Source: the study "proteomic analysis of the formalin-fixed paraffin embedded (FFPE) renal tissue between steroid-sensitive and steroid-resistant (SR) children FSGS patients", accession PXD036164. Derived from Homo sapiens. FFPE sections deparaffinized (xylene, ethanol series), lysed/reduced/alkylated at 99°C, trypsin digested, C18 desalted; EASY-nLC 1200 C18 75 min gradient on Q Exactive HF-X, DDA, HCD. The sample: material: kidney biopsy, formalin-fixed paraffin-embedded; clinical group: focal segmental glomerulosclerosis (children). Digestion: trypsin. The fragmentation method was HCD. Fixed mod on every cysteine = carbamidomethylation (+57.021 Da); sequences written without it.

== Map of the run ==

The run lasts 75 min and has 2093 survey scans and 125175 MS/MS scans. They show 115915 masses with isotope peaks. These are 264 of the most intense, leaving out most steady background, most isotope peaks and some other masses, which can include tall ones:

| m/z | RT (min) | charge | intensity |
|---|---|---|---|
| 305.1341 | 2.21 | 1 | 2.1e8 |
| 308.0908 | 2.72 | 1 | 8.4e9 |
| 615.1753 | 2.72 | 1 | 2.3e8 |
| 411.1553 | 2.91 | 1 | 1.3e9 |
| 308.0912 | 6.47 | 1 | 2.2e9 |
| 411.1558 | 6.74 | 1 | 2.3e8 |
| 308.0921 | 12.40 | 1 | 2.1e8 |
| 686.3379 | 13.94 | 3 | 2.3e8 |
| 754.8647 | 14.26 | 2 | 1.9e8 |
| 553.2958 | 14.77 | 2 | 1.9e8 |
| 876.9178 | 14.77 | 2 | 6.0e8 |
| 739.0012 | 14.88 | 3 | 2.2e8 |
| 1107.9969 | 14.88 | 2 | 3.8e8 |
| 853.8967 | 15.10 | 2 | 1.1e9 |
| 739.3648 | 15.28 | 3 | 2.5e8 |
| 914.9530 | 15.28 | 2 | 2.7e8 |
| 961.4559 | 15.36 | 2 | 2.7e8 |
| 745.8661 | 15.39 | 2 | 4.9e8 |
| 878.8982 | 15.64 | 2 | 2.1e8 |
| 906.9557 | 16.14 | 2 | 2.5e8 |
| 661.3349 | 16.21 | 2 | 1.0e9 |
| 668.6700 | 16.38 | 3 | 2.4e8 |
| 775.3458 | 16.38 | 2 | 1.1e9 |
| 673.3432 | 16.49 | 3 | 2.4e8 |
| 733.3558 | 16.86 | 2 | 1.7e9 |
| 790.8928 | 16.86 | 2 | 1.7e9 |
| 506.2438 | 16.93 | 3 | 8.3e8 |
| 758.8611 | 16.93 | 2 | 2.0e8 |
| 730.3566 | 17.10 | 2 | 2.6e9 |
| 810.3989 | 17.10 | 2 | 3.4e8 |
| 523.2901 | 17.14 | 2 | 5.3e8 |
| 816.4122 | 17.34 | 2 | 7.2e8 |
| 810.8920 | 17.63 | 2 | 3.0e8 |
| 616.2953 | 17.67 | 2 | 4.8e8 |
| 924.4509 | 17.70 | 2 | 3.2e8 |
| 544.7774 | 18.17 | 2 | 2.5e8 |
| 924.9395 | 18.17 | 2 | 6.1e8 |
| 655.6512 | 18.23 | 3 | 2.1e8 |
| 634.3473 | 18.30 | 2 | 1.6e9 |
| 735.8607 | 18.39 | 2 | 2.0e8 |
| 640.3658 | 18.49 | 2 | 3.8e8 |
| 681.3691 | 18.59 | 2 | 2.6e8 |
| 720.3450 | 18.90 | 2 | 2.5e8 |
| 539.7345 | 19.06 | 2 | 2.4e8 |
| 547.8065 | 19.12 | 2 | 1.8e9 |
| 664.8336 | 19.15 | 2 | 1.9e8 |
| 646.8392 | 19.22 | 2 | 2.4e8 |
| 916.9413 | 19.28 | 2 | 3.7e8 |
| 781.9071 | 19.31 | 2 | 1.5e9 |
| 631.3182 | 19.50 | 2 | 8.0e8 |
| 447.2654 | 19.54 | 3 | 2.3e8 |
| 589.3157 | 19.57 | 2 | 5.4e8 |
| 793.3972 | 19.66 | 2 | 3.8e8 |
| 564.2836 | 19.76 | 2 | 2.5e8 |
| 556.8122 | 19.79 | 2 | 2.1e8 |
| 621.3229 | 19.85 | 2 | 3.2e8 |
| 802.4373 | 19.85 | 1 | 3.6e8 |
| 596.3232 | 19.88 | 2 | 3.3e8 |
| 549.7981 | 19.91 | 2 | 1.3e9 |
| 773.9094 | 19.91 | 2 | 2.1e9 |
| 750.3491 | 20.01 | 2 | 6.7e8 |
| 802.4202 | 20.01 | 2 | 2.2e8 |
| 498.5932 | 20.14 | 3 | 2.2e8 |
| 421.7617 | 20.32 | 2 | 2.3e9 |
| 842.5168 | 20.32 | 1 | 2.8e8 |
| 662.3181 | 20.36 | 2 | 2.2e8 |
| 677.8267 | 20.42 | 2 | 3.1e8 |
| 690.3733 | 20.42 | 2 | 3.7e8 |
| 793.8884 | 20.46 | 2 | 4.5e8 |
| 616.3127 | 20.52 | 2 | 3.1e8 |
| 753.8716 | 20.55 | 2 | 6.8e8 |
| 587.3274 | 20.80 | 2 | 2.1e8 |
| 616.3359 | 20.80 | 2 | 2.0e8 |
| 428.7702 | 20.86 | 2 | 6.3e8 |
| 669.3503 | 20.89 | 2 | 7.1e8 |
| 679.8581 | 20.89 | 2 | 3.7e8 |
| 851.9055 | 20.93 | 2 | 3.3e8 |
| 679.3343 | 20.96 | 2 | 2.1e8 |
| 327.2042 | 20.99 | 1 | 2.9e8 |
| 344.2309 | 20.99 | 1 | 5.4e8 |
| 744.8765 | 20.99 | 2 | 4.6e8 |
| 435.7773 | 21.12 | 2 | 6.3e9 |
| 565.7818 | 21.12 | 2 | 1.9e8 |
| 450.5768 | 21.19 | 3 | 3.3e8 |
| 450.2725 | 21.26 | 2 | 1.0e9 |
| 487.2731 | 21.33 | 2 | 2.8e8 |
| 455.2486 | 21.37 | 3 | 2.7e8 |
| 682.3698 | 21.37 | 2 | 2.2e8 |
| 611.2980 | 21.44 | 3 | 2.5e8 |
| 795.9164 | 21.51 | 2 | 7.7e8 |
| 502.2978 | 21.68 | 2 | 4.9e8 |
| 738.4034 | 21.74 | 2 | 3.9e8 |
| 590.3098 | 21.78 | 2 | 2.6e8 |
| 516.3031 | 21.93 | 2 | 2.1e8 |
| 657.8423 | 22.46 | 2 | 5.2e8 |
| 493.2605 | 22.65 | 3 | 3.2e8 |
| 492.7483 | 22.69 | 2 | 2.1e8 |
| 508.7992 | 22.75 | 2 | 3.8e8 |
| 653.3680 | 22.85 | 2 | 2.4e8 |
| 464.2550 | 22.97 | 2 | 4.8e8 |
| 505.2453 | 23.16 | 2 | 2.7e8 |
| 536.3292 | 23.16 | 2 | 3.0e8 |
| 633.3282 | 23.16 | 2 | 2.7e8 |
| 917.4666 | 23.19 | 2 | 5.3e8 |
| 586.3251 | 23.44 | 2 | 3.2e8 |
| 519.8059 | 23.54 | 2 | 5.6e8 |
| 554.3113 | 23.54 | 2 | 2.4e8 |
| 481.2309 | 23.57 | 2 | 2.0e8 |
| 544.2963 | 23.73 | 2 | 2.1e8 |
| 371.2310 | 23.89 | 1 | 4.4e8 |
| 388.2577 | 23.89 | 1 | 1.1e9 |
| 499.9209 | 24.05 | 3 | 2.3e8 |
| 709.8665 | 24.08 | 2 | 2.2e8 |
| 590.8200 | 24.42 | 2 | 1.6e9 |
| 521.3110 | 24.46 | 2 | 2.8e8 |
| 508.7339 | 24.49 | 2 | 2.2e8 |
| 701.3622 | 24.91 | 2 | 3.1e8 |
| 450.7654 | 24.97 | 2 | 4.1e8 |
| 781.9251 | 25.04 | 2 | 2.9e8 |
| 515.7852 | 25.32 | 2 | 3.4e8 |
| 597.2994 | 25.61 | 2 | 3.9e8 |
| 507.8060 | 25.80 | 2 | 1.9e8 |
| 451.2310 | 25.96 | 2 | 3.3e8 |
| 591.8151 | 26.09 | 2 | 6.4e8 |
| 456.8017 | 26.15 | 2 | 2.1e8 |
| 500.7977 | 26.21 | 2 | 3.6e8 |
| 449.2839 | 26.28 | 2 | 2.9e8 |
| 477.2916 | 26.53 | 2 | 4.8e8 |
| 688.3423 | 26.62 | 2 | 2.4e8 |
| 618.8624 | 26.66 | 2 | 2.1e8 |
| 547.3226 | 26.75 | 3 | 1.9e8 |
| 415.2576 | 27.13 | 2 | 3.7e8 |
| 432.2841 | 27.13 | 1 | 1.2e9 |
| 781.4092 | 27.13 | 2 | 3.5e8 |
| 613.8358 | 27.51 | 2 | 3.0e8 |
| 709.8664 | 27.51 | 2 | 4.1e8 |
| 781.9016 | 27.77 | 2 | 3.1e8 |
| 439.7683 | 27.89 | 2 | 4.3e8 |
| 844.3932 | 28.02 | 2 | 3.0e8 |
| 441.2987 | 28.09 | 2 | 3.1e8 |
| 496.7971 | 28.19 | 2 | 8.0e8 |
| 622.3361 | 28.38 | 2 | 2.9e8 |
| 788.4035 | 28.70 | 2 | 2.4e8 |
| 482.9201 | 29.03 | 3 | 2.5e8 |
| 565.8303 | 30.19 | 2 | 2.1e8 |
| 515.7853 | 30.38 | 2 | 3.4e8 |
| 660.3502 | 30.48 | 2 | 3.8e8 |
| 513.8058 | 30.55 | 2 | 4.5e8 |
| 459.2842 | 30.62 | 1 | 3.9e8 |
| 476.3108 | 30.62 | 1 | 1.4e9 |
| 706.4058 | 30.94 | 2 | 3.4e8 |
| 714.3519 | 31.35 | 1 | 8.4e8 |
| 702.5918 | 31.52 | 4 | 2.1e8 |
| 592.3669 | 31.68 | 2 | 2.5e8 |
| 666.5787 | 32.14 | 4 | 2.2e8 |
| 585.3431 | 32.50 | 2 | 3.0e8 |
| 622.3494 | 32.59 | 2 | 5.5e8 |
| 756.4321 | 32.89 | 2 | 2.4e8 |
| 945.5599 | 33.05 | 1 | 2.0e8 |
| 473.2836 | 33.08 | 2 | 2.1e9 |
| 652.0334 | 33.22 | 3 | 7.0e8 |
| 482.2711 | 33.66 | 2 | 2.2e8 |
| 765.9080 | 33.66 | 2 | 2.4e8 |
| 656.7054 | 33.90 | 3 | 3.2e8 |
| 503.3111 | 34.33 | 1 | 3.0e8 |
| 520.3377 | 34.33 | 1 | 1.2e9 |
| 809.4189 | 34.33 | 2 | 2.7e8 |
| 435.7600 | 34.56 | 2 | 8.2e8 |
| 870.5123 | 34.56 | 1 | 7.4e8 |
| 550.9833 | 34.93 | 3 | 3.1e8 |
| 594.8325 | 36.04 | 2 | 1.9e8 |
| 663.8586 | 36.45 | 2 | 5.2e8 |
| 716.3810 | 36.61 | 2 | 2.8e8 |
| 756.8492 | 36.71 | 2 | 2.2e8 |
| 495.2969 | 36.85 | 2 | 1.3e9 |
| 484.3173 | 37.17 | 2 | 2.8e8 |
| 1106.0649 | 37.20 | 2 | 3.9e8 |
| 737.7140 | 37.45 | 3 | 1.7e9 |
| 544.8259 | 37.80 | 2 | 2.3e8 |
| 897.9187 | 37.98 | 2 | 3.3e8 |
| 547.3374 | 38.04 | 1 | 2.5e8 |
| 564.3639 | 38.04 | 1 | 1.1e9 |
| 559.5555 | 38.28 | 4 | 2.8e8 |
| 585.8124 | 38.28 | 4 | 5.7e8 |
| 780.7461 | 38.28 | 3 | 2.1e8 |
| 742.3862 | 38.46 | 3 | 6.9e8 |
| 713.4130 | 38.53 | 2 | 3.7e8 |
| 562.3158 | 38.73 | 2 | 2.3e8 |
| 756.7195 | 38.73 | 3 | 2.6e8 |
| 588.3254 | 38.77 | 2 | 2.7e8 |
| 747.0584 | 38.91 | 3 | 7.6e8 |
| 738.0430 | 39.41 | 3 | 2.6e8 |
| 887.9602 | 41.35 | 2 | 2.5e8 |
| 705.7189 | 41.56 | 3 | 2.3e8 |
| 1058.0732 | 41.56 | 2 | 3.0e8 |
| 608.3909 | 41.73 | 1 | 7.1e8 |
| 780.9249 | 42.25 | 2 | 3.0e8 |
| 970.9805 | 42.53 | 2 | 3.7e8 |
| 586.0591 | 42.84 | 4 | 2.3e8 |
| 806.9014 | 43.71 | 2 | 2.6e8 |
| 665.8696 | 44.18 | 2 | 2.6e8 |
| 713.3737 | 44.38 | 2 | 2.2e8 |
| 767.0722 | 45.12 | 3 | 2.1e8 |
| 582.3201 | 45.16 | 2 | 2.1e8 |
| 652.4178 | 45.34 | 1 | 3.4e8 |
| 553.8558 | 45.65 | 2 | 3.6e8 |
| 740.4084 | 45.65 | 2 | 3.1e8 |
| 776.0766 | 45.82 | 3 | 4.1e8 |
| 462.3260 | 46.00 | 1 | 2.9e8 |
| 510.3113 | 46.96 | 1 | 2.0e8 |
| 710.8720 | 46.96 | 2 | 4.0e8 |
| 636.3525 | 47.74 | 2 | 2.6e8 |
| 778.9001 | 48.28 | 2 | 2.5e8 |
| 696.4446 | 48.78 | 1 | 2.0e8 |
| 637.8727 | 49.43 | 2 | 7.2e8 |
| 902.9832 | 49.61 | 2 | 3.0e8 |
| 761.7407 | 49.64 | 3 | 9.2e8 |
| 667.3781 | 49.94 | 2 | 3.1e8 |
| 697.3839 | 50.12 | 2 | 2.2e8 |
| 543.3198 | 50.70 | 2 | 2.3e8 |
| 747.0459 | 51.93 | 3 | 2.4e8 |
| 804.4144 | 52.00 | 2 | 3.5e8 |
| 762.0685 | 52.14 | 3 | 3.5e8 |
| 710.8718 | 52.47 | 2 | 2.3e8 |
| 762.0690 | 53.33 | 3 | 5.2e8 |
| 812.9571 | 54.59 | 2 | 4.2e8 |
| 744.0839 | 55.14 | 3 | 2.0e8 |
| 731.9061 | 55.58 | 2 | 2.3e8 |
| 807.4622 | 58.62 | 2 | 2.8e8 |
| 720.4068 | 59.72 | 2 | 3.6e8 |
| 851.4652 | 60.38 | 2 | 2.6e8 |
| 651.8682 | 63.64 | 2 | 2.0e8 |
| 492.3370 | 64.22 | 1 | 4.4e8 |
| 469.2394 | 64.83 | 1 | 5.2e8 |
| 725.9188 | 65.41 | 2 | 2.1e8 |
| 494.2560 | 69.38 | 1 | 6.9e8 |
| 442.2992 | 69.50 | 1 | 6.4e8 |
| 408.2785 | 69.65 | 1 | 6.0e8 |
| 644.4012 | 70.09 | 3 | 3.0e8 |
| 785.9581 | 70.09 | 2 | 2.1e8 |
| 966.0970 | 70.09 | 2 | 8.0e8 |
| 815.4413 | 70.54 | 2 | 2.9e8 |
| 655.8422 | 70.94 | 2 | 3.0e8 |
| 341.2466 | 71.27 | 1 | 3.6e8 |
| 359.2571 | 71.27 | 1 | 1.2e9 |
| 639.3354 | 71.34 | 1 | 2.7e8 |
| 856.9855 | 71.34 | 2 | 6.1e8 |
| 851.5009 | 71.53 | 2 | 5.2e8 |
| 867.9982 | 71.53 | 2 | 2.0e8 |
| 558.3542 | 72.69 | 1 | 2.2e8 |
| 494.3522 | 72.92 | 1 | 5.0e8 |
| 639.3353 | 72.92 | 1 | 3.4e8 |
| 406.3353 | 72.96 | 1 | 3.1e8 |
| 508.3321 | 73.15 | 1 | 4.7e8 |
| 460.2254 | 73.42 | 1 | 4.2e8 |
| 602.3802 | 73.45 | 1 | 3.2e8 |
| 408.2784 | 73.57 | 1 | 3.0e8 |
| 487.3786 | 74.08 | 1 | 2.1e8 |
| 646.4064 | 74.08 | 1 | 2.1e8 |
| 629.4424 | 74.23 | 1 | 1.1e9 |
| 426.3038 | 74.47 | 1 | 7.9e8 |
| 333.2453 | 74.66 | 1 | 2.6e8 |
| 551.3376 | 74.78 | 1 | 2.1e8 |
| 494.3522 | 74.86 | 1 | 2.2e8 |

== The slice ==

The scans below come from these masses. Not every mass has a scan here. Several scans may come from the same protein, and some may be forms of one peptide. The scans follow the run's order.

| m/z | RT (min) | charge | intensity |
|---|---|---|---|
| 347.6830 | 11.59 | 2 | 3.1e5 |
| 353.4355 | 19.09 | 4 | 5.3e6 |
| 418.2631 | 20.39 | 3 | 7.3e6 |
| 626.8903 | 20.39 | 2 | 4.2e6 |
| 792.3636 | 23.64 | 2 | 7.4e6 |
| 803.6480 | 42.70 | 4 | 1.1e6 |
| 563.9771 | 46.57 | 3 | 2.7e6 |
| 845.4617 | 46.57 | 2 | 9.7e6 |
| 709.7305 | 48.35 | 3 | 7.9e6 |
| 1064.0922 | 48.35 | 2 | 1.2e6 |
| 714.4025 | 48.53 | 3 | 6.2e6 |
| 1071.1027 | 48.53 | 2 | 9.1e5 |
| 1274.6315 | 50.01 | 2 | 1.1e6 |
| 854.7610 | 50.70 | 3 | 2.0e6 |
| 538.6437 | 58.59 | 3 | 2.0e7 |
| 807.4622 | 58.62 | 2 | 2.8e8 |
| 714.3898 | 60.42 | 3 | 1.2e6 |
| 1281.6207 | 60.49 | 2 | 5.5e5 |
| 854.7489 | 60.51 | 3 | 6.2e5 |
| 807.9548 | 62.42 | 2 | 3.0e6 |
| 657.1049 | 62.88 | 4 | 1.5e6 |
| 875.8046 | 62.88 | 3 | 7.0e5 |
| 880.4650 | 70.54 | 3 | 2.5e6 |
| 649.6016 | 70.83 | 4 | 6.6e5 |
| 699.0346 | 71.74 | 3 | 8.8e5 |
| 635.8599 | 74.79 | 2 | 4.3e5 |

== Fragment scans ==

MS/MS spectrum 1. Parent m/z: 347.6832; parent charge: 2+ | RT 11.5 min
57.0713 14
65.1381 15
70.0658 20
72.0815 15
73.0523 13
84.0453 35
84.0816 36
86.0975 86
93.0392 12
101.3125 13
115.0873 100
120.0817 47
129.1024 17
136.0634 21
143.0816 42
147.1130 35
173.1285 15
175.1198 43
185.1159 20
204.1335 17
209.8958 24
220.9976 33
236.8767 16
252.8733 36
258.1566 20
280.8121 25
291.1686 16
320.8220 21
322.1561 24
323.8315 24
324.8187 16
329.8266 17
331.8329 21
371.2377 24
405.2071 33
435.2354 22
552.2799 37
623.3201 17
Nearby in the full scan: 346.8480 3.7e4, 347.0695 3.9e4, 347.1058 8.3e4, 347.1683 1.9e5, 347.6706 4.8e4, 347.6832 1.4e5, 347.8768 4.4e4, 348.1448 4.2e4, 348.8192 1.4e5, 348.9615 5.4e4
Ranking:
1. AAFNSGK, probability 0.99
Protein: Glyceraldehyde-3-phosphate dehydrogenase (GAPDH, P04406)
Peak assignments: 147.11: y_1 +K | 204.13: y_2 +G | 291.17: y_3 +S | 405.21: y_4 +N | 552.28: y_5 +F | 623.32: y_6 +A | 143.08: b_2 +AA | 129.10: y_1-18 | 115.09: a_2 | 84.08: imm(K-17) | 120.08: imm(F)

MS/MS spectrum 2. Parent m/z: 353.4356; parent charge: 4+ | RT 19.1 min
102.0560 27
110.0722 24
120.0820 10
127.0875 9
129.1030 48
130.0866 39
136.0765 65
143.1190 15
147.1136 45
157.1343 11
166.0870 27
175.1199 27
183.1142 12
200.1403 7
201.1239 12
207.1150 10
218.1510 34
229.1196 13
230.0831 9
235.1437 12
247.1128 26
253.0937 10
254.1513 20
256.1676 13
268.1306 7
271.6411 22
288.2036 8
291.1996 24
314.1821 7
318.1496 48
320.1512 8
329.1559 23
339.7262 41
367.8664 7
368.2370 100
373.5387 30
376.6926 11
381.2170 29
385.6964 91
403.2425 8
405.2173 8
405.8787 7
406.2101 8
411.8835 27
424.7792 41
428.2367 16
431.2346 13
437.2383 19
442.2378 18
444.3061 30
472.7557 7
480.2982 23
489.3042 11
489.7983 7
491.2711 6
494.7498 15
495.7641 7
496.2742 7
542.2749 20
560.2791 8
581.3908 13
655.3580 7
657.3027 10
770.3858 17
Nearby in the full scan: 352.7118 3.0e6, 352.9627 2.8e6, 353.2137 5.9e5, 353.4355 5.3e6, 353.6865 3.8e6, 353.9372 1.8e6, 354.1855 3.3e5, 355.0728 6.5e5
Ranking:
1. RNEQLTLHDER, probability 0.45
Protein: Protein LTV1 homolog (LTV1, Q96GA3), if the peptide is right
Peak assignments: 175.12: y_1 +R | 770.39: y_6 | 385.70: y_6^2+ | 442.24: y_7^2+ +L | 428.24: b_7^2+ | 376.69: y_6-18^2+ | 102.06: imm(E) | 110.07: imm(H)

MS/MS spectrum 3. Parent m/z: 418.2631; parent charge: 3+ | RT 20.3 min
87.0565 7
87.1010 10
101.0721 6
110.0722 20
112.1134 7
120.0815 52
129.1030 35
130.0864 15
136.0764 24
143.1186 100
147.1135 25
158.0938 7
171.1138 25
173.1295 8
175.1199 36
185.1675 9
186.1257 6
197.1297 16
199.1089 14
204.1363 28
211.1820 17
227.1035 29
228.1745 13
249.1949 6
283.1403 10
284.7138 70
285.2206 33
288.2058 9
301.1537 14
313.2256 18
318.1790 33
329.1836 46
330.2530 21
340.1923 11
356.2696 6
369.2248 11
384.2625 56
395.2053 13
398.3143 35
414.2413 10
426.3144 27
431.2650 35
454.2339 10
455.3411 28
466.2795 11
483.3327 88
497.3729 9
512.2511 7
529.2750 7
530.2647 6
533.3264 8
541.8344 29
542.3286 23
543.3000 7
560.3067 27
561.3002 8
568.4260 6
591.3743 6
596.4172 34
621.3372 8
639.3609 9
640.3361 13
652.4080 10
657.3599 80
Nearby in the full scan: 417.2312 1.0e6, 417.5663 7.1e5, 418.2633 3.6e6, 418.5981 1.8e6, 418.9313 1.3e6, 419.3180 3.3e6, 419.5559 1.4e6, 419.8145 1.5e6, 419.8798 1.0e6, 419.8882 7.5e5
Ranking:
1. AVGK[Dimethyl]VIPELNGK, probability 0.85
Protein: Glyceraldehyde-3-phosphate dehydrogenase (GAPDH, P04406)
Peak assignments: 147.11: y_1 +K | 204.14: y_2 +G | 318.18: y_3 +N | 431.27: y_4 +L | 560.31: y_5 +E | 657.36: y_6 +P | 329.18: y_6^2+ | 541.83: y_10^2+ | 591.37: y_11^2+ +V | 171.11: b_2 +AV | 384.26: b_4 +GK[Dimethyl] | 483.33: b_5 +V | 596.42: b_6 +I | 129.10: y_1-18 | 130.09: y_1-17 | 186.13: y_2-18 | 301.15: y_3-17 | 414.24: y_4-17 | 640.34: y_6-17 | 533.33: y_10-17^2+ | 143.12: a_2 | 356.27: a_4 | 199.11: int. PE-28 | 227.10: int. PE | 313.23: int. VGK[Dimethyl] | 454.23: int. PELN | 87.06: imm(N)

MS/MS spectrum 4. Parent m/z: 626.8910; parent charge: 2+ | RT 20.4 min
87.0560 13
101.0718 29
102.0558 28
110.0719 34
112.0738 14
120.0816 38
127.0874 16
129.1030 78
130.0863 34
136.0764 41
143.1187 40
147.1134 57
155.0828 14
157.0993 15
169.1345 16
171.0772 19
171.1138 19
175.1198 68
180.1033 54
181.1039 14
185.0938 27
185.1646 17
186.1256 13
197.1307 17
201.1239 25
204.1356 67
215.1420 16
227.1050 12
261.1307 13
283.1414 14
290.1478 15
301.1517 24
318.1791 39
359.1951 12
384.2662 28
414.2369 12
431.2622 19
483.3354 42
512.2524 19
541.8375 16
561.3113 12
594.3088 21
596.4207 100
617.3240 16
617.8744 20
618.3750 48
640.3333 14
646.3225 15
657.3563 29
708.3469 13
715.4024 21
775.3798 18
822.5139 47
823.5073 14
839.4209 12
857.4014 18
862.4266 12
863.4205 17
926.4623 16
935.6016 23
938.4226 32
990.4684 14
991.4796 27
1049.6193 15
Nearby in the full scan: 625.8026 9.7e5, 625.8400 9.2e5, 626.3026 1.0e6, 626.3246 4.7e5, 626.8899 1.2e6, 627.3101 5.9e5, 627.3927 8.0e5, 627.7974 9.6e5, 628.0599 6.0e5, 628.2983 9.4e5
Same neutral mass as scan 3, at another charge and at about the same time. The peaks in common include that scan's b_5, b_6, y_1, y_2, y_3, y_4, y_6 and y_10^2+.
Ranking:
1. AVGK[Dimethyl]VIPELNGK, probability 0.85
Protein: Glyceraldehyde-3-phosphate dehydrogenase (GAPDH, P04406)
Peak assignments: 147.11: y_1 +K | 204.14: y_2 +G | 318.18: y_3 +N | 431.26: y_4 +L | 657.36: y_6 +PE | 541.84: y_10^2+ | 171.11: b_2 +AV | 384.27: b_4 +GK[Dimethyl] | 483.34: b_5 +V | 596.42: b_6 +I | 822.51: b_8 +PE | 935.60: b_9 +L | 1049.62: b_10 +N | 129.10: y_1-18 | 130.09: y_1-17 | 186.13: y_2-18 | 301.15: y_3-17 | 414.24: y_4-17 | 640.33: y_6-17 | 143.12: a_2 | 617.87: parent-18^2+ | 618.38: parent-17^2+ | 157.10: int. VG | 227.11: int. PE | 87.06: imm(N) | 102.06: imm(E)

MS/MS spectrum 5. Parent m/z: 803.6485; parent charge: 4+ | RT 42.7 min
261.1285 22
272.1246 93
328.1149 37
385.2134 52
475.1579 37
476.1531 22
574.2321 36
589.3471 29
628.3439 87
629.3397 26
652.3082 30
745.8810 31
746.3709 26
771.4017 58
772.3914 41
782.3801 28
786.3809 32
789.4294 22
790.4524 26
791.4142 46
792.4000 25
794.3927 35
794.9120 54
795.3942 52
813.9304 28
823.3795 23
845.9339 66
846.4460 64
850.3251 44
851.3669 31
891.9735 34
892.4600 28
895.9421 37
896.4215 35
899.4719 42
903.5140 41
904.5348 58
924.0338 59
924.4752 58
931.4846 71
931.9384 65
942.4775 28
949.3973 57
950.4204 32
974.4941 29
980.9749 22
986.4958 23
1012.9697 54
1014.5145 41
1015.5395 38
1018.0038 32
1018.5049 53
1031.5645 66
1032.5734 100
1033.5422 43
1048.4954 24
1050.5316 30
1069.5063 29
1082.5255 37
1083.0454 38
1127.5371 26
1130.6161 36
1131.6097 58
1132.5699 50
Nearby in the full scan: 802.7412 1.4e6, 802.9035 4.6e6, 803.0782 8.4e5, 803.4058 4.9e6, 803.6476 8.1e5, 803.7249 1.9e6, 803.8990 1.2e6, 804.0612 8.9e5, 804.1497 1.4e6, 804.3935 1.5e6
Ranking:
1. WGDAGAEYVVESTGVFTTM[Oxidation]EK[Dimethyl]AGAHLQGGAK, probability 0.30
Protein: Glyceraldehyde-3-phosphate dehydrogenase (GAPDH, P04406), if the peptide is right
Peak assignments: 772.39: y_15^2+ | 845.93: y_16^2+ +F | 974.49: y_19^2+ +TGV | 1018.00: y_20^2+ +S | 1082.53: y_21^2+ +E | 850.33: b_8 | 949.40: b_9 +V | 892.46: y_10-17 | 813.93: y_16-64^2+ | 1050.53: y_21-64^2+ | 1018.50: y_20^2+ isotope

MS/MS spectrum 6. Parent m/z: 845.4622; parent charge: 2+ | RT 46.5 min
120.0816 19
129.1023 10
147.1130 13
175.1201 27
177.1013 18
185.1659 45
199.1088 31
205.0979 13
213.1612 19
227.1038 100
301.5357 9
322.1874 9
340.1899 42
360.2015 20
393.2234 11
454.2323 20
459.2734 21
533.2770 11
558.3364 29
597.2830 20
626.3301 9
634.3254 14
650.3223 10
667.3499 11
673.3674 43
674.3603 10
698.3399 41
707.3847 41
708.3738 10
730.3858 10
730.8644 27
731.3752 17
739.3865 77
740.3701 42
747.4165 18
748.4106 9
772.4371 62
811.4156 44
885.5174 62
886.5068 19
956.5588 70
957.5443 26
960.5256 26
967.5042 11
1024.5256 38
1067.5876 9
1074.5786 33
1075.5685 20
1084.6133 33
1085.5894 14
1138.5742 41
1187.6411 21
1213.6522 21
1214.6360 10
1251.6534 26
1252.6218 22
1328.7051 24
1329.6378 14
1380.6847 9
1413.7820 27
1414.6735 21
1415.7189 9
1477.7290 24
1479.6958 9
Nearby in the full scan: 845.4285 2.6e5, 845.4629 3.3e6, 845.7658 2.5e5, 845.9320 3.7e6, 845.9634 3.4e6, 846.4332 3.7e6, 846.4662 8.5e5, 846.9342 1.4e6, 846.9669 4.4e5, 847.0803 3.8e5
Ranking:
1. VIPELNGK[Formyl]LTGM[Oxidation]AFR, probability 0.90
Protein: Glyceraldehyde-3-phosphate dehydrogenase (GAPDH, P04406)
Peak assignments: 175.12: y_1 +R | 322.19: y_2 +F | 393.22: y_3 +A | 597.28: y_5 +GM[Oxidation] | 698.34: y_6 +T | 811.42: y_7 +L | 967.50: y_8 +K[Formyl] | 1024.53: y_9 +G | 1138.57: y_10 +N | 1251.65: y_11 +L | 626.33: y_11^2+ | 1380.68: y_12 +E | 1477.73: y_13 +P | 739.39: y_13^2+ | 213.16: b_2 +VI | 747.42: y_7-64 | 960.53: y_9-64 | 730.39: y_13-18^2+ | 730.86: y_13-17^2+ | 185.17: a_2 | 340.19: int. IPE | 454.23: int. PELN | 120.08: imm(F)

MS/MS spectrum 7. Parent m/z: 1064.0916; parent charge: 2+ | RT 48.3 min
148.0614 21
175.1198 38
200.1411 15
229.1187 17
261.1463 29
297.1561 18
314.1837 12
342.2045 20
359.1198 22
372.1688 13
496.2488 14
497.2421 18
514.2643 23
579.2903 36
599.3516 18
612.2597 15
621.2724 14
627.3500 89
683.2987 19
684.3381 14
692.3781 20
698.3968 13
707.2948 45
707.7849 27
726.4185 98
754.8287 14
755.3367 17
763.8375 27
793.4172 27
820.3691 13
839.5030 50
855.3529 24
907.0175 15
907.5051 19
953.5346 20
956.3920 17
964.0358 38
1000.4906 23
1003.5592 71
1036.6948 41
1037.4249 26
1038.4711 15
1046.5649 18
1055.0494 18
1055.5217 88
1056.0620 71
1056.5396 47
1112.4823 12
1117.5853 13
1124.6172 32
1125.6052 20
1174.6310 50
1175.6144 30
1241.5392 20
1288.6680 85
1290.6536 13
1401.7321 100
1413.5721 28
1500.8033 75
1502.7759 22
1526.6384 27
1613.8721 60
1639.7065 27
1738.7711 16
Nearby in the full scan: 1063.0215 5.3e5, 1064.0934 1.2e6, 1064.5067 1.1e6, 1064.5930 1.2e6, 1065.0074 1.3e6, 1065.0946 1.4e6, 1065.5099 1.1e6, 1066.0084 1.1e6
Ranking:
1. AENGK[Methyl]LVINGNPITIFQER, probability 0.85
Protein: Glyceraldehyde-3-phosphate dehydrogenase (GAPDH, P04406)
Peak assignments: 175.12: y_1 +R | 579.29: y_4 +FQE | 692.38: y_5 +I | 793.42: y_6 +T | 1003.56: y_8 +PI | 1117.59: y_9 +N | 1174.63: y_10 +G | 1288.67: y_11 +N | 1401.73: y_12 +I | 1500.80: y_13 +V | 1613.87: y_14 +L | 907.02: y_16^2+ +GK[Methyl] | 964.04: y_17^2+ +N | 514.26: b_5 | 627.35: b_6 +L | 726.42: b_7 +V | 839.50: b_8 +I | 953.53: b_9 +N | 1124.62: b_11 +GN | 496.25: b_5-18 | 497.24: b_5-17 | 599.35: a_6 | 200.14: int. GK[Methyl] | 314.18: int. NGK[Methyl]

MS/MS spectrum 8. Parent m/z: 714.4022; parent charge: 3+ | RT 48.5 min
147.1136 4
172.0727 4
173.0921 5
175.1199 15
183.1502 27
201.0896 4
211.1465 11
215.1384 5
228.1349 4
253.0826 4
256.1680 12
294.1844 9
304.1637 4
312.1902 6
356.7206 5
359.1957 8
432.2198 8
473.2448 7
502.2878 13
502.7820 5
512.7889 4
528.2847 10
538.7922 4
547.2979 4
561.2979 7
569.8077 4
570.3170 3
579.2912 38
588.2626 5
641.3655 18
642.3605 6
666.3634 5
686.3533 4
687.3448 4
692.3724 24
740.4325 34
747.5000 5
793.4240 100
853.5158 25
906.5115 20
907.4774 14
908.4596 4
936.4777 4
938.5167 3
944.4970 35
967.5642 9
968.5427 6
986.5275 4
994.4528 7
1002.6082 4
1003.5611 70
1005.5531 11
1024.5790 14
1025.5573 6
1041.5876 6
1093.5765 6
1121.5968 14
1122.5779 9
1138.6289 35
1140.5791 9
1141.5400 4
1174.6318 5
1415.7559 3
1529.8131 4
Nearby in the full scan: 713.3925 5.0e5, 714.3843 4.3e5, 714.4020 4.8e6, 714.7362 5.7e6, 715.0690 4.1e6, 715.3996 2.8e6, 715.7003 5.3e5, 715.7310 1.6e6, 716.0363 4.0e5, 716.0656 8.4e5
Against scan 7, the neutral mass is about 14.02 Da heavier. Shared peaks include that scan's y_1, y_4, y_5, y_6, y_8 and y_10. Moved by the same mass: scan 7's b_5 to 528.28, b_6 to 641.37, b_7 to 740.43, b_8 to 853.52, b_9 to 967.56.
Ranking:
1. AENGK[Dimethyl]LVINGNPITIFQER, probability 0.85
Protein: Glyceraldehyde-3-phosphate dehydrogenase (GAPDH, P04406)
Peak assignments: 175.12: y_1 +R | 304.16: y_2 +E | 432.22: y_3 +Q | 579.29: y_4 +F | 692.37: y_5 +I | 793.42: y_6 +T | 906.51: y_7 +I | 1003.56: y_8 +P | 502.29: y_8^2+ | 1174.63: y_10 +GN | 201.09: b_2 +AE | 528.28: b_5 +NGK[Dimethyl] | 641.37: b_6 +L | 740.43: b_7 +V | 853.52: b_8 +I | 967.56: b_9 +N | 1024.58: b_10 +G | 512.79: b_10^2+ | 1138.63: b_11 +N | 569.81: b_11^2+ | 986.53: y_8-17 | 1121.60: b_11-17 | 561.30: b_11-17^2+ | 666.36: b_13-17^2+ | 173.09: a_2 | 172.07: int. NG | 183.15: int. PI-28 | 211.15: int. PI | 215.14: int. IT | 228.13: int. IN

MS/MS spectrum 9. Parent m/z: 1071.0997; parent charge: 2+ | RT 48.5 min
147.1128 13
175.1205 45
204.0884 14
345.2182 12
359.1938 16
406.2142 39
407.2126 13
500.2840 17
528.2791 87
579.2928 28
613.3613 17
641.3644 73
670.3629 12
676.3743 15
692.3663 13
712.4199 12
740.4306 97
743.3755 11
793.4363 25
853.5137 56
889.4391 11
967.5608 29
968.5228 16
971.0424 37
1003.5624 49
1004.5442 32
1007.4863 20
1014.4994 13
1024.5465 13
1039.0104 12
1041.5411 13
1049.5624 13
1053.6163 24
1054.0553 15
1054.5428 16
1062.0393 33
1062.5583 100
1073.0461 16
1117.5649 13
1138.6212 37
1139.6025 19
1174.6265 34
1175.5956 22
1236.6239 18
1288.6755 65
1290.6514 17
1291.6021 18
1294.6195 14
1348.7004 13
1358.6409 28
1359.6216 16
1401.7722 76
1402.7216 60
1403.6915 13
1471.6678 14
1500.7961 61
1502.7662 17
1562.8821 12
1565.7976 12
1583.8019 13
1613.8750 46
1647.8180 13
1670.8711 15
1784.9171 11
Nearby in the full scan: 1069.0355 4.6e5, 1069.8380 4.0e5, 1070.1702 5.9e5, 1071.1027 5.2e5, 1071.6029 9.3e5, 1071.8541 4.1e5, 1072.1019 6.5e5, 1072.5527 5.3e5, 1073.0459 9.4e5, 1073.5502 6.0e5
The same neutral mass as scan 8, in a different charge state and at about the same time. Shared peaks include that scan's b_8, b_9, b_11, y_1, y_4, y_5, y_8 and y_10.
Ranking:
1. AENGK[Dimethyl]LVINGNPITIFQER, probability 0.85
Protein: Glyceraldehyde-3-phosphate dehydrogenase (GAPDH, P04406)
Peak assignments: 175.12: y_1 +R | 579.29: y_4 +FQE | 692.37: y_5 +I | 1003.56: y_8 +PIT | 1174.63: y_10 +GN | 1288.68: y_11 +N | 1401.77: y_12 +I | 1500.80: y_13 +V | 1613.88: y_14 +L | 971.04: y_17^2+ +NGK[Dimethyl] | 528.28: b_5 | 641.36: b_6 +L | 740.43: b_7 +V | 853.51: b_8 +I | 967.56: b_9 +N | 1138.62: b_11 +GN | 1562.88: b_15 | 500.28: a_5 | 1062.56: parent-17^2+

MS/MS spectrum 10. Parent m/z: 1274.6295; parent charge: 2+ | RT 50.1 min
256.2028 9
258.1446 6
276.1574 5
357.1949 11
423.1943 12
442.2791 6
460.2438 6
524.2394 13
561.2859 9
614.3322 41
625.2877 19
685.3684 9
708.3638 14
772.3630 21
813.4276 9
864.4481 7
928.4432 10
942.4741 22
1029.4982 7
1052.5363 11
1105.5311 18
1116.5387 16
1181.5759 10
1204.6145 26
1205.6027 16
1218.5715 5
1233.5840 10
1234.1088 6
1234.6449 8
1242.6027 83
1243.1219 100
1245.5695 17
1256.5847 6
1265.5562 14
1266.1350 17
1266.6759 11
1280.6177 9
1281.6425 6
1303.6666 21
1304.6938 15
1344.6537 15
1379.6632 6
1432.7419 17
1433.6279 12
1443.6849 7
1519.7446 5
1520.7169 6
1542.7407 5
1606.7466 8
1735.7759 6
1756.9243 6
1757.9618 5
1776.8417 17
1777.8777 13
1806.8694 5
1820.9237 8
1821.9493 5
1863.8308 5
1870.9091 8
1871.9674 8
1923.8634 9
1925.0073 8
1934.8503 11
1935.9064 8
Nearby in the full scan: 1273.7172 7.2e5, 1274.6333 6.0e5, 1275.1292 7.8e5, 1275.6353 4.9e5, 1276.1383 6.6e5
Ranking:
1. IK[Methyl]WGDAGAEYVVESTGVFTTM[Oxidation]EK, probability 0.85
Protein: Glyceraldehyde-3-phosphate dehydrogenase (GAPDH, P04406)
Peak assignments: 276.16: y_2 +EK | 423.19: y_3 +M[Oxidation] | 524.24: y_4 +T | 625.29: y_5 +T | 772.36: y_6 +F | 928.44: y_8 +GV | 1029.50: y_9 +T | 1116.54: y_10 +S | 1245.57: y_11 +E | 1344.65: y_12 +V | 1443.68: y_13 +V | 1606.75: y_14 +Y | 1735.78: y_15 +E | 1806.87: y_16 +A | 1863.83: y_17 +G | 256.20: b_2 +IK[Methyl] | 442.28: b_3 +W | 614.33: b_5 +GD | 685.37: b_6 +A | 813.43: b_8 +GA | 942.47: b_9 +E | 1105.53: b_10 +Y | 1204.61: b_11 +V | 1303.67: b_12 +V | 1519.74: b_14 +ES | 258.14: y_2-18 | 460.24: y_4-64 | 561.29: y_5-64 | 864.45: y_8-64 | 1181.58: y_11-64 | 1870.91: y_18-64

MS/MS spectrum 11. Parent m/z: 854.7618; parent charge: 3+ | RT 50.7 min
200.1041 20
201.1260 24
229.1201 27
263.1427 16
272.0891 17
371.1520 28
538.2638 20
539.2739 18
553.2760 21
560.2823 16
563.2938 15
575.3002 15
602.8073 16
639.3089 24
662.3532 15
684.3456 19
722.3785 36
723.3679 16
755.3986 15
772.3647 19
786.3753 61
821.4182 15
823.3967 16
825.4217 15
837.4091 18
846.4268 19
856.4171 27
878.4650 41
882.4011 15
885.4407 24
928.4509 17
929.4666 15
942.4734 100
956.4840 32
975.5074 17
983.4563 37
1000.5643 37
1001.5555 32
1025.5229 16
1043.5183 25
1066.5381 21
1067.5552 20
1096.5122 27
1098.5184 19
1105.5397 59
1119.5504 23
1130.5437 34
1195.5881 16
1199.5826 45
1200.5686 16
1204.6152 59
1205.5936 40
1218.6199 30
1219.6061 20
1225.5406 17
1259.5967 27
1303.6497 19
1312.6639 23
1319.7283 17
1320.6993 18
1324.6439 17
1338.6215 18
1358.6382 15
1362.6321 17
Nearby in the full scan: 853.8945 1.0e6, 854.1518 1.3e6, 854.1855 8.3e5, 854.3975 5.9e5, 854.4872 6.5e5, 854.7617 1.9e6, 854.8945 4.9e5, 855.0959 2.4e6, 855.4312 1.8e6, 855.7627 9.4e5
Ranking: not identified

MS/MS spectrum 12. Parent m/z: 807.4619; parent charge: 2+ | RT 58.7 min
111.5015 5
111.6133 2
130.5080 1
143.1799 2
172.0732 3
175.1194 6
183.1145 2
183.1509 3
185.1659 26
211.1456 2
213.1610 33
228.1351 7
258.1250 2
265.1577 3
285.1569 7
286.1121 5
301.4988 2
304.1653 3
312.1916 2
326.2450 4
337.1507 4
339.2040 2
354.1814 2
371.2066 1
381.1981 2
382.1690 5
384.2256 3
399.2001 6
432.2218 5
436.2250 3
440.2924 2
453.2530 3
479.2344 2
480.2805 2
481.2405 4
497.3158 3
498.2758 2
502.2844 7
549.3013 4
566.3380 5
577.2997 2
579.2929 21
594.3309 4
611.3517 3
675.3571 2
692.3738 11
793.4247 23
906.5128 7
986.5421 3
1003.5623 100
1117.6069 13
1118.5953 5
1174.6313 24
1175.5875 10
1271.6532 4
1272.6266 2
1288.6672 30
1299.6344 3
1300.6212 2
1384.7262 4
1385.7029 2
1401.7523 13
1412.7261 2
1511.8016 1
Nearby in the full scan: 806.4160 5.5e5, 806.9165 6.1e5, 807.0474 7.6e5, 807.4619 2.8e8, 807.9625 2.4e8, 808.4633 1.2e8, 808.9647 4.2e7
Compared with scan 7, the neutral mass is about 513.26 Da lighter. Shared peaks include that scan's y_4, y_5, y_6, y_8, y_9, y_10, y_11 and y_12. Moved by the same mass: scan 7's b_7 to 213.16 (b_2 here), b_8 to 326.25 (b_3 here), b_11 to 611.35 (b_6 here).
Ranking:
1. LVINGNPITIFQER, probability 0.99
Protein: Glyceraldehyde-3-phosphate dehydrogenase (GAPDH, P04406)
Peak assignments: 175.12: y_1 +R | 304.17: y_2 +E | 432.22: y_3 +Q | 579.29: y_4 +F | 692.37: y_5 +I | 793.42: y_6 +T | 906.51: y_7 +I | 1003.56: y_8 +P | 502.28: y_8^2+ | 1117.61: y_9 +N | 1174.63: y_10 +G | 1288.67: y_11 +N | 1401.75: y_12 +I | 213.16: b_2 +LV | 326.25: b_3 +I | 440.29: b_4 +N | 497.32: b_5 +G | 611.35: b_6 +N | 675.36: y_5-17 | 986.54: y_8-17 | 1271.65: y_11-17 | 1384.73: y_12-17 | 480.28: b_5-17 | 594.33: b_6-17 | 185.17: a_2 | 172.07: int. NG | 183.15: int. PI-28 | 211.15: int. PI | 228.14: int. IN | 285.16: int. ING | 312.19: int. PIT | 384.23: int. VING | 399.20: int. INGN

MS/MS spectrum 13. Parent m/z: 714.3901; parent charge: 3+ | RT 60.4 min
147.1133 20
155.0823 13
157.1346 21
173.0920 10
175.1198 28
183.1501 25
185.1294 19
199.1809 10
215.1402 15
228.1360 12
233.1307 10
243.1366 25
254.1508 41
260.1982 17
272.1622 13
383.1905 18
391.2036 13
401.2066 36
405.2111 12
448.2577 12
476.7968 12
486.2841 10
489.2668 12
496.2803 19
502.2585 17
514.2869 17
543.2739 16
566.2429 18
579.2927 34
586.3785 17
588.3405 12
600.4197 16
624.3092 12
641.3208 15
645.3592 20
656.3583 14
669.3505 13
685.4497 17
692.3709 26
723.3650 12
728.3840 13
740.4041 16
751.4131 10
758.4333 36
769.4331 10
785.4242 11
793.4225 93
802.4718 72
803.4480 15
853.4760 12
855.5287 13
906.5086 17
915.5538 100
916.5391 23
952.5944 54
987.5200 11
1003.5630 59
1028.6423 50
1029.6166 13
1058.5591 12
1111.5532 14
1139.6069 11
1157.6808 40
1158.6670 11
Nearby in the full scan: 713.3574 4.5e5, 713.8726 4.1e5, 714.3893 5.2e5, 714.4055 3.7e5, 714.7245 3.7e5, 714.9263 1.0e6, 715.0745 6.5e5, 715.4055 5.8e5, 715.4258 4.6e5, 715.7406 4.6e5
The same precursor as scan 8, but 12 min later. A modification may sit on another residue here, which would move the fragments between the two sites. Shared peaks include that scan's y_1, y_4, y_5, y_6, y_7 and y_8.
Ranking:
1. [Formyl]-AENGKLVINGNPITIFQER, probability 0.65
2. AENGK[Formyl]LVINGNPITIFQER, probability 0.20
Too few site-determining ions to place the modification firmly.
Protein: Glyceraldehyde-3-phosphate dehydrogenase (GAPDH, P04406)
Peak assignments for the first candidate: 175.12: y_1 +R | 579.29: y_4 +FQE | 692.37: y_5 +I | 793.42: y_6 +T | 906.51: y_7 +I | 1003.56: y_8 +P | 641.32: b_6 | 740.40: b_7 +V | 853.48: b_8 +I | 624.31: b_6-17 | 723.37: b_7-17

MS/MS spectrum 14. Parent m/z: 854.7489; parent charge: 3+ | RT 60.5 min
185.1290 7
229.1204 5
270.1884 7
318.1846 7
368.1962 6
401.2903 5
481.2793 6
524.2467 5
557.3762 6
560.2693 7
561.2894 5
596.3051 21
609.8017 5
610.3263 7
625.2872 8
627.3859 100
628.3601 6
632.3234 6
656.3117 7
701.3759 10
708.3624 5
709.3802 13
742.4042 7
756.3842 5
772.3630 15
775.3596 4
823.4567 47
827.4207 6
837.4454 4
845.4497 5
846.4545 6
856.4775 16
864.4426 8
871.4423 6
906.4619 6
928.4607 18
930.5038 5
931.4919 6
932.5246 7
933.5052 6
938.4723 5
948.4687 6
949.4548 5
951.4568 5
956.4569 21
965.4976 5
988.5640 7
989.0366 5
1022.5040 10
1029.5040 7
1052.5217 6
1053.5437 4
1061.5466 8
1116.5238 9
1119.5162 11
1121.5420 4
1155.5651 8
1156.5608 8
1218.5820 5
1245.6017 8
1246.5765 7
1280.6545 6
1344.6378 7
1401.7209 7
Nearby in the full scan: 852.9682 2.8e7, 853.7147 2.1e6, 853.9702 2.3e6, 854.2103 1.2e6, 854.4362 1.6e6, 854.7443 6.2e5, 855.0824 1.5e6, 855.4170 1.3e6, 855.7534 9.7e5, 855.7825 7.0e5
Ranking:
1. [Formyl]-IKWGDAGAEYVVESTGVFTTM[Oxidation]EK, probability 0.30
2. IK[Formyl]WGDAGAEYVVESTGVFTTM[Oxidation]EK, probability 0.05
Too few site-determining ions to place the modification firmly.
Protein: Glyceraldehyde-3-phosphate dehydrogenase (GAPDH, P04406), if the peptide is right
Peak assignments for the first candidate: 524.25: y_4 | 625.29: y_5 +T | 772.36: y_6 +F | 871.44: y_7 +V | 928.46: y_8 +G | 1029.50: y_9 +T | 1116.52: y_10 +S | 1245.60: y_11 +E | 1344.64: y_12 +V | 270.19: b_2 +[Formyl]-IK | 756.38: b_7 | 827.42: b_8 +A | 956.46: b_9 +E | 1119.52: b_10 +Y | 560.27: b_10^2+ | 1218.58: b_11 +V | 609.80: b_11^2+ | 708.36: y_6-64 | 1280.65: y_12-64

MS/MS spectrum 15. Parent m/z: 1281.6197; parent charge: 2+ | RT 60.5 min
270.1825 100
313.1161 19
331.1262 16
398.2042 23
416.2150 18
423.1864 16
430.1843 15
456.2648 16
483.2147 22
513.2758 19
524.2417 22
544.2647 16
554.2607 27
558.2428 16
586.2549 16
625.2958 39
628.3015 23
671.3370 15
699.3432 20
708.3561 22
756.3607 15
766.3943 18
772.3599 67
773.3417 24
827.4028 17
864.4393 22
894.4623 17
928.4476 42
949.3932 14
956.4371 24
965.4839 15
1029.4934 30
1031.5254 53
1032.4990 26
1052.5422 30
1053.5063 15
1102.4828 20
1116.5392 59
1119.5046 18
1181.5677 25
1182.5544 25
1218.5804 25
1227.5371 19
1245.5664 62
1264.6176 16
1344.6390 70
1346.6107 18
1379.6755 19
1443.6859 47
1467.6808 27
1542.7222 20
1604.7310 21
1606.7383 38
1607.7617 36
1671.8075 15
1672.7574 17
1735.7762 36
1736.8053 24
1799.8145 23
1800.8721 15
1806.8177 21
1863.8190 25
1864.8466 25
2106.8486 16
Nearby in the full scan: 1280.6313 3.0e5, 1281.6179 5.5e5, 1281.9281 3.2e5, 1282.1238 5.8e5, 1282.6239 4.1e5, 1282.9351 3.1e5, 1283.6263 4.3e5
Compared with scan 10, the neutral mass is about 13.98 Da heavier. Shared peaks include scan 10's y_8, y_9, y_10, y_11, y_12, y_13, y_14 and y_15. Moved by the same mass: scan 10's b_2 to 270.18, b_3 to 456.26, b_5 to 628.30, b_6 to 699.34, b_8 to 827.40.
Ranking:
1. IK[Formyl]WGDAGAEYVVESTGVFTTM[Oxidation]EK, probability 0.85
Protein: Glyceraldehyde-3-phosphate dehydrogenase (GAPDH, P04406)
Peak assignments: 423.19: y_3 +M[Oxidation]EK | 524.24: y_4 +T | 625.30: y_5 +T | 772.36: y_6 +F | 928.45: y_8 +GV | 1029.49: y_9 +T | 1116.54: y_10 +S | 1245.57: y_11 +E | 1344.64: y_12 +V | 1443.69: y_13 +V | 1606.74: y_14 +Y | 1735.78: y_15 +E | 1806.82: y_16 +A | 270.18: b_2 +IK[Formyl] | 456.26: b_3 +W | 513.28: b_4 +G | 628.30: b_5 +D | 699.34: b_6 +A | 756.36: b_7 +G | 827.40: b_8 +A | 956.44: b_9 +E | 1119.50: b_10 +Y | 1218.58: b_11 +V | 708.36: y_6-64 | 864.44: y_8-64 | 1181.57: y_11-64 | 1227.54: y_11-18 | 1671.81: y_15-64 | 1102.48: b_10-17

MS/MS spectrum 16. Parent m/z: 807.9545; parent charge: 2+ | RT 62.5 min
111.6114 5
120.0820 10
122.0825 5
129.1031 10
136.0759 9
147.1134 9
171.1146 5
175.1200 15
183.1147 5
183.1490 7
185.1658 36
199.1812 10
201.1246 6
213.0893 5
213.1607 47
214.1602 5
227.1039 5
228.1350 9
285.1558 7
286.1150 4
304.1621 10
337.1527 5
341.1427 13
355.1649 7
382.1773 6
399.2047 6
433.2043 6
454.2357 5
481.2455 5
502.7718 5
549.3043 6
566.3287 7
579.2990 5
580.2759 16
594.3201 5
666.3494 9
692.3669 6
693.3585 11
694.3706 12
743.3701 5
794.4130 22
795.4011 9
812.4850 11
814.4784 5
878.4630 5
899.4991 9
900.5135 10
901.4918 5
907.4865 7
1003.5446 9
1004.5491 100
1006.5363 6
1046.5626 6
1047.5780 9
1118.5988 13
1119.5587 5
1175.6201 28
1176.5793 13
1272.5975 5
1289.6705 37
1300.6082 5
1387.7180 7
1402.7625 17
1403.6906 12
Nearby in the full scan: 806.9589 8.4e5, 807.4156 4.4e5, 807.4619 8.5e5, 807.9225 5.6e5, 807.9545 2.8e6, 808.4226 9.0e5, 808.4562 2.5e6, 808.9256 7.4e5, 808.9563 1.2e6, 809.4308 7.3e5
Relative to scan 12, this peptide measures about 0.99 Da heavier. Recurring here: scan 12's b_2, y_1 and y_2. Shifted by that mass: scan 12's y_3 to 433.20, y_4 to 580.28, y_5 to 693.36, y_6 to 794.41, y_7 to 907.49.
Ranking:
1. LVINGNPITIFQ[Deamidated]ER, probability 0.99
Protein: Glyceraldehyde-3-phosphate dehydrogenase (GAPDH, P04406)
Peak assignments: 175.12: y_1 +R | 304.16: y_2 +E | 433.20: y_3 +Q[Deamidated] | 580.28: y_4 +F | 693.36: y_5 +I | 794.41: y_6 +T | 907.49: y_7 +I | 1004.55: y_8 +P | 502.77: y_8^2+ | 1118.60: y_9 +N | 1175.62: y_10 +G | 1289.67: y_11 +N | 1402.76: y_12 +I | 213.16: b_2 +LV | 579.30: y_10-18^2+ | 1272.60: y_11-17 | 594.32: b_6-17 | 185.17: a_2 | 228.14: int. IN | 285.16: int. ING | 286.12: int. NGN | 120.08: imm(F)

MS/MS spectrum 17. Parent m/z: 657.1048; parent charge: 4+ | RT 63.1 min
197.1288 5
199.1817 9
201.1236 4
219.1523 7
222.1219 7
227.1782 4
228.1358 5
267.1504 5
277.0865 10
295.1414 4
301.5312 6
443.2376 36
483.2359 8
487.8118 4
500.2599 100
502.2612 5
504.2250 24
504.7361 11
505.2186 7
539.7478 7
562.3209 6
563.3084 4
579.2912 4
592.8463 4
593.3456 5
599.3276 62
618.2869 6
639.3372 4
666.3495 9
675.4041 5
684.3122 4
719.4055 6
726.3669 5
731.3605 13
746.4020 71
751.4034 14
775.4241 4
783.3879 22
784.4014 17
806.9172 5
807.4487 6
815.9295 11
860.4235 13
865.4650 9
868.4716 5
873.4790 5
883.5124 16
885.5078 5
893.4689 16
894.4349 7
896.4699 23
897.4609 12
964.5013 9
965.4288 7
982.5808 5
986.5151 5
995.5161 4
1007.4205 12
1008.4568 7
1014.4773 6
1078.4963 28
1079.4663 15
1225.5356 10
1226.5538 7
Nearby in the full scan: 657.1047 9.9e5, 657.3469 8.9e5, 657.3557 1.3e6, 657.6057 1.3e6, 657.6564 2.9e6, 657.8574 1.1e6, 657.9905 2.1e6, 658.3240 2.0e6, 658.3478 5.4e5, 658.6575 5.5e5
Ranking: unknown

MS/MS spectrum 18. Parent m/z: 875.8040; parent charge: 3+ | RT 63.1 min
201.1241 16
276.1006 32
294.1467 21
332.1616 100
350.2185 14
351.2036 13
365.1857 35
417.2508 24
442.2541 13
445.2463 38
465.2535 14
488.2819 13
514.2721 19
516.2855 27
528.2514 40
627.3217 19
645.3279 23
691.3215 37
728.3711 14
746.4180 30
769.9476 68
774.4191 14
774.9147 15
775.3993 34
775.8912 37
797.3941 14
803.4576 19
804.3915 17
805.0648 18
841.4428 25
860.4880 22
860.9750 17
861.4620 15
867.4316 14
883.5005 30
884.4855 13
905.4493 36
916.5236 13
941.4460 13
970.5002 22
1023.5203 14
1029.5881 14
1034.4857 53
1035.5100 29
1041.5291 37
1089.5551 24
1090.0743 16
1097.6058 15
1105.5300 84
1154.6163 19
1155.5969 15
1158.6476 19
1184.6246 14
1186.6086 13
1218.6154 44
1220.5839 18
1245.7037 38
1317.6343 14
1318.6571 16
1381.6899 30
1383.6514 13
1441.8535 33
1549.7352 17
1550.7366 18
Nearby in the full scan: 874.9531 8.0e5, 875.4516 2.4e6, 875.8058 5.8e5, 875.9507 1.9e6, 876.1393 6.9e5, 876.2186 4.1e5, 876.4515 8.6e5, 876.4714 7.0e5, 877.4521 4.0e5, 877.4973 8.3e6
Ranking: unassigned

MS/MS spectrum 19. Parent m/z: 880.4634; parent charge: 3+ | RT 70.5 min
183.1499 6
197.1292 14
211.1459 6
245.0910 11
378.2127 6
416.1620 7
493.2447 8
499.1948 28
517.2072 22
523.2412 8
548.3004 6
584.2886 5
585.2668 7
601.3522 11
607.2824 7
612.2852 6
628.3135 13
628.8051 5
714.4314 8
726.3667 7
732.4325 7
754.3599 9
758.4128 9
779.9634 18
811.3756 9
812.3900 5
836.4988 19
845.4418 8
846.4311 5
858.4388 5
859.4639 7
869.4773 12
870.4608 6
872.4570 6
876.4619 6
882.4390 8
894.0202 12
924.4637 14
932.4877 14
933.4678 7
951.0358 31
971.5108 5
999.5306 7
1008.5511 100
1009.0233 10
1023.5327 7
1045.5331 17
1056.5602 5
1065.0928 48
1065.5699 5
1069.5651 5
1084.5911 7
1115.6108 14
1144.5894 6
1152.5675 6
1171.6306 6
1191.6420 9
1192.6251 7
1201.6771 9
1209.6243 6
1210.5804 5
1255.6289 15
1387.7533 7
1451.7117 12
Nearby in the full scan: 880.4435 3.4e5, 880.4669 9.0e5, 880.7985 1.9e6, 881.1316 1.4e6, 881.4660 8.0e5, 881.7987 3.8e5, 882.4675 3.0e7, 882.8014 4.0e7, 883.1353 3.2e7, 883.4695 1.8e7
Ranking:
1. [Formyl]-VIHDNFGIVEGLM[Oxidation]TTVHAITATQK, probability 0.30
Protein: Glyceraldehyde-3-phosphate dehydrogenase (GAPDH, P04406), if the peptide is right
Peak assignments: 548.30: y_5 | 732.43: y_7 +AI | 869.48: y_8 +H | 858.44: y_16^2+ | 378.21: b_3 +[Formyl]-VIH | 493.24: b_4 +D | 607.28: b_5 +N | 754.36: b_6 +F | 811.38: b_7 +G | 924.46: b_8 +I | 1023.53: b_9 +V | 1152.57: b_10 +E | 1451.71: b_13-18 | 726.37: b_13-18^2+

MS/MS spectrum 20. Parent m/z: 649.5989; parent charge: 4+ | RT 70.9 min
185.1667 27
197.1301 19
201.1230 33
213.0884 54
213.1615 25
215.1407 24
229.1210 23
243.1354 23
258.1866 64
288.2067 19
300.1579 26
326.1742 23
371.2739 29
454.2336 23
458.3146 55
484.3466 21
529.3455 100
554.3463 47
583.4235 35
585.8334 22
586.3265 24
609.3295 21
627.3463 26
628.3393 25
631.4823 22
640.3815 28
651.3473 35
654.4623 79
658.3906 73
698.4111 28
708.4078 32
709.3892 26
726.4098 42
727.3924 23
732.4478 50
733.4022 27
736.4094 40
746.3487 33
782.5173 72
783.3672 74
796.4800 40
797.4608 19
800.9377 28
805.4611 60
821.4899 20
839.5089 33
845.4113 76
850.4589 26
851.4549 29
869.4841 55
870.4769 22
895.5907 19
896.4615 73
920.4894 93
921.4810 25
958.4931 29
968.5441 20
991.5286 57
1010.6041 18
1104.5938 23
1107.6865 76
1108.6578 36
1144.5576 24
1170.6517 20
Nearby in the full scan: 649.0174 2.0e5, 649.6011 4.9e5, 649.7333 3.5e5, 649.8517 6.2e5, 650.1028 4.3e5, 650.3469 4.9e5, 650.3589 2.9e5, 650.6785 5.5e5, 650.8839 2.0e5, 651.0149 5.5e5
Ranking:
1. VIHDNFGIVEGLMTTVHAITATQK, probability 0.90
Protein: Glyceraldehyde-3-phosphate dehydrogenase (GAPDH, P04406)
Peak assignments: 869.48: y_8 | 968.54: y_9 +V | 1170.65: y_11 +TT | 585.83: y_11^2+ | 651.35: y_12^2+ +M | 736.41: y_14^2+ +GL | 800.94: y_15^2+ +E | 850.46: y_16^2+ +V | 213.16: b_2 +VI | 783.37: b_7 | 896.46: b_8 +I | 727.39: y_14-18^2+ | 185.17: a_2

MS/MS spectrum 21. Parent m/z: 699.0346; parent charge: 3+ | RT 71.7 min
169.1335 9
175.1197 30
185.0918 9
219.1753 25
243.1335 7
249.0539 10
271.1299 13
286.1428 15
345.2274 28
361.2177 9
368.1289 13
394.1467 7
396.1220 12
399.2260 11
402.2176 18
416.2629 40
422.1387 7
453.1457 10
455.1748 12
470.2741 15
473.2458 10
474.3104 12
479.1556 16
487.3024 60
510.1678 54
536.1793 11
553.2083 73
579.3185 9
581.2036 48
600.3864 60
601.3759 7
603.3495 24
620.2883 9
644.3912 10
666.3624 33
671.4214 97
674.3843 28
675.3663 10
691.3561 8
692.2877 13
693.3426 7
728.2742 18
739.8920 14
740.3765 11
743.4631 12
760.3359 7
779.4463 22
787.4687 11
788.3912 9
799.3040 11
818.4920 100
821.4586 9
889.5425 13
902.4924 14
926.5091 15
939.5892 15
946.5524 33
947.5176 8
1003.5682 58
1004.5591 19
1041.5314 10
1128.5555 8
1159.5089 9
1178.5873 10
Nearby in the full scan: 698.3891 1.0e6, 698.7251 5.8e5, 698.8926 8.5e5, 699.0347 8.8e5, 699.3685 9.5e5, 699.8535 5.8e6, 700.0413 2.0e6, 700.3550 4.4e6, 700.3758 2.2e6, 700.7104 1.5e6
Ranking:
1. ADVLAFPSSGFTDLAEIVSR, probability 0.90
Protein: Patatin-like phospholipase domain-containing protein 6 (PNPLA6, Q8IY17)
Peak assignments: 175.12: y_1 +R | 361.22: y_3 +VS | 474.31: y_4 +I | 603.35: y_5 +E | 674.38: y_6 +A | 787.47: y_7 +L | 902.49: y_8 +D | 691.36: y_13^2+ | 739.89: y_14^2+ +P | 286.14: b_3 +ADV | 399.23: b_4 +L | 693.34: parent-17^3+

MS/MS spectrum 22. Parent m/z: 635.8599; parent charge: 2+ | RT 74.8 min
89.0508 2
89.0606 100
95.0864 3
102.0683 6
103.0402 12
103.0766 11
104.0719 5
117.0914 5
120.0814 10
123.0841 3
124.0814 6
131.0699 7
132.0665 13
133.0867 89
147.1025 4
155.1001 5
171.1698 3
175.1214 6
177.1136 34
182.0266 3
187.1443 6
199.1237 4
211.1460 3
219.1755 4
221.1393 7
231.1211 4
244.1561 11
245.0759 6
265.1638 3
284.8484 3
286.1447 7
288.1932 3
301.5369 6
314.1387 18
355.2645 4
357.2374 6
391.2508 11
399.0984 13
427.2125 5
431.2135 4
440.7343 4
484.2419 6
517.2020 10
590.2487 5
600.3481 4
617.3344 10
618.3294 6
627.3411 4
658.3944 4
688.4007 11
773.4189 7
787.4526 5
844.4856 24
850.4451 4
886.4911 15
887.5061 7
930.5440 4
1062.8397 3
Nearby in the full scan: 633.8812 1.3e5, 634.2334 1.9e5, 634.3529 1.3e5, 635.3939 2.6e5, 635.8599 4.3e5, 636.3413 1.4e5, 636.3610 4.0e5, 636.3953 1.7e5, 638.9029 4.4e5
Ranking:
1. [Formyl]-GDLIGVVEALTR, probability 0.35
Protein: Patatin-like phospholipase domain-containing protein 6 (PNPLA6, Q8IY17), if the peptide is right
Peak assignments: 175.12: y_1 +R | 688.40: y_6 | 787.45: y_7 +V | 844.49: y_8 +G | 314.14: b_3 +[Formyl]-GDL | 427.21: b_4 +I | 484.24: b_5 +G | 286.14: a_3 | 627.34: parent-17^2+

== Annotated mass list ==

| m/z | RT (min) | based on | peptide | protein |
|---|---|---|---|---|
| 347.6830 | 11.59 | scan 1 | AAFNSGK | GAPDH |
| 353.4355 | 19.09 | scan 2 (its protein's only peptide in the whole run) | RNEQLTLHDER (only a guess) | LTV1, if the peptide is right (rests on one peptide) |
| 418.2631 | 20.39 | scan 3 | AVGK[Dimethyl]VIPELNGK | GAPDH |
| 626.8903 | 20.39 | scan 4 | AVGK[Dimethyl]VIPELNGK | GAPDH |
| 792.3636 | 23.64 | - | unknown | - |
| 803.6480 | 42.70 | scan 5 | WGDAGAEYVVESTGVFTTM[Oxidation]EK[Dimethyl]AGAHLQGGAK (only a guess) | GAPDH, if the peptide is right |
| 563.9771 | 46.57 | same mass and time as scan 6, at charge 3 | VIPELNGK[Formyl]LTGM[Oxidation]AFR | GAPDH |
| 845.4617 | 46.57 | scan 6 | VIPELNGK[Formyl]LTGM[Oxidation]AFR | GAPDH |
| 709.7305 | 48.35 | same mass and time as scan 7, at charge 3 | AENGK[Methyl]LVINGNPITIFQER | GAPDH |
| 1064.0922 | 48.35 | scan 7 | AENGK[Methyl]LVINGNPITIFQER | GAPDH |
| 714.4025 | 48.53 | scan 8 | AENGK[Dimethyl]LVINGNPITIFQER | GAPDH |
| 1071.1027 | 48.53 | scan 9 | AENGK[Dimethyl]LVINGNPITIFQER | GAPDH |
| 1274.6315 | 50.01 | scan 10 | IK[Methyl]WGDAGAEYVVESTGVFTTM[Oxidation]EK | GAPDH |
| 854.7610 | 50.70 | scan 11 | unknown | - |
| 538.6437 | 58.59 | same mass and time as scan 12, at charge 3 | LVINGNPITIFQER | GAPDH |
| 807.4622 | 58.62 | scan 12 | LVINGNPITIFQER | GAPDH |
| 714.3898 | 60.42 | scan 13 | [Formyl]-AENGKLVINGNPITIFQER (site uncertain) | GAPDH |
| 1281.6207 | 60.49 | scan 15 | IK[Formyl]WGDAGAEYVVESTGVFTTM[Oxidation]EK | GAPDH |
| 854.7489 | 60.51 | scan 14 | [Formyl]-IKWGDAGAEYVVESTGVFTTM[Oxidation]EK (only a guess) | GAPDH, if the peptide is right |
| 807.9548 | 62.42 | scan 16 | LVINGNPITIFQ[Deamidated]ER | GAPDH |
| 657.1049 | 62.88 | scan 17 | unknown | - |
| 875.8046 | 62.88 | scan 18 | unknown | - |
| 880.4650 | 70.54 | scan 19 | [Formyl]-VIHDNFGIVEGLM[Oxidation]TTVHAITATQK (only a guess) | GAPDH, if the peptide is right |
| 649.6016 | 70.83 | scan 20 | VIHDNFGIVEGLMTTVHAITATQK | GAPDH |
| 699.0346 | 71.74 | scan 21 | ADVLAFPSSGFTDLAEIVSR | PNPLA6 |
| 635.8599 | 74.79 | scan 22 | [Formyl]-GDLIGVVEALTR (only a guess) | PNPLA6, if the peptide is right |

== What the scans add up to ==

- Scans 1, 3, 4, 6, 7, 8, 9, 10, 12, 13, 15, 16 and 20: 7 peptides of Glyceraldehyde-3-phosphate dehydrogenase (GAPDH, P04406). These scans cover residues 21-27, 62-80, 85-107, 163-186 and 216-234 of its 335 residues. Scans 5, 14 and 19 may belong here too.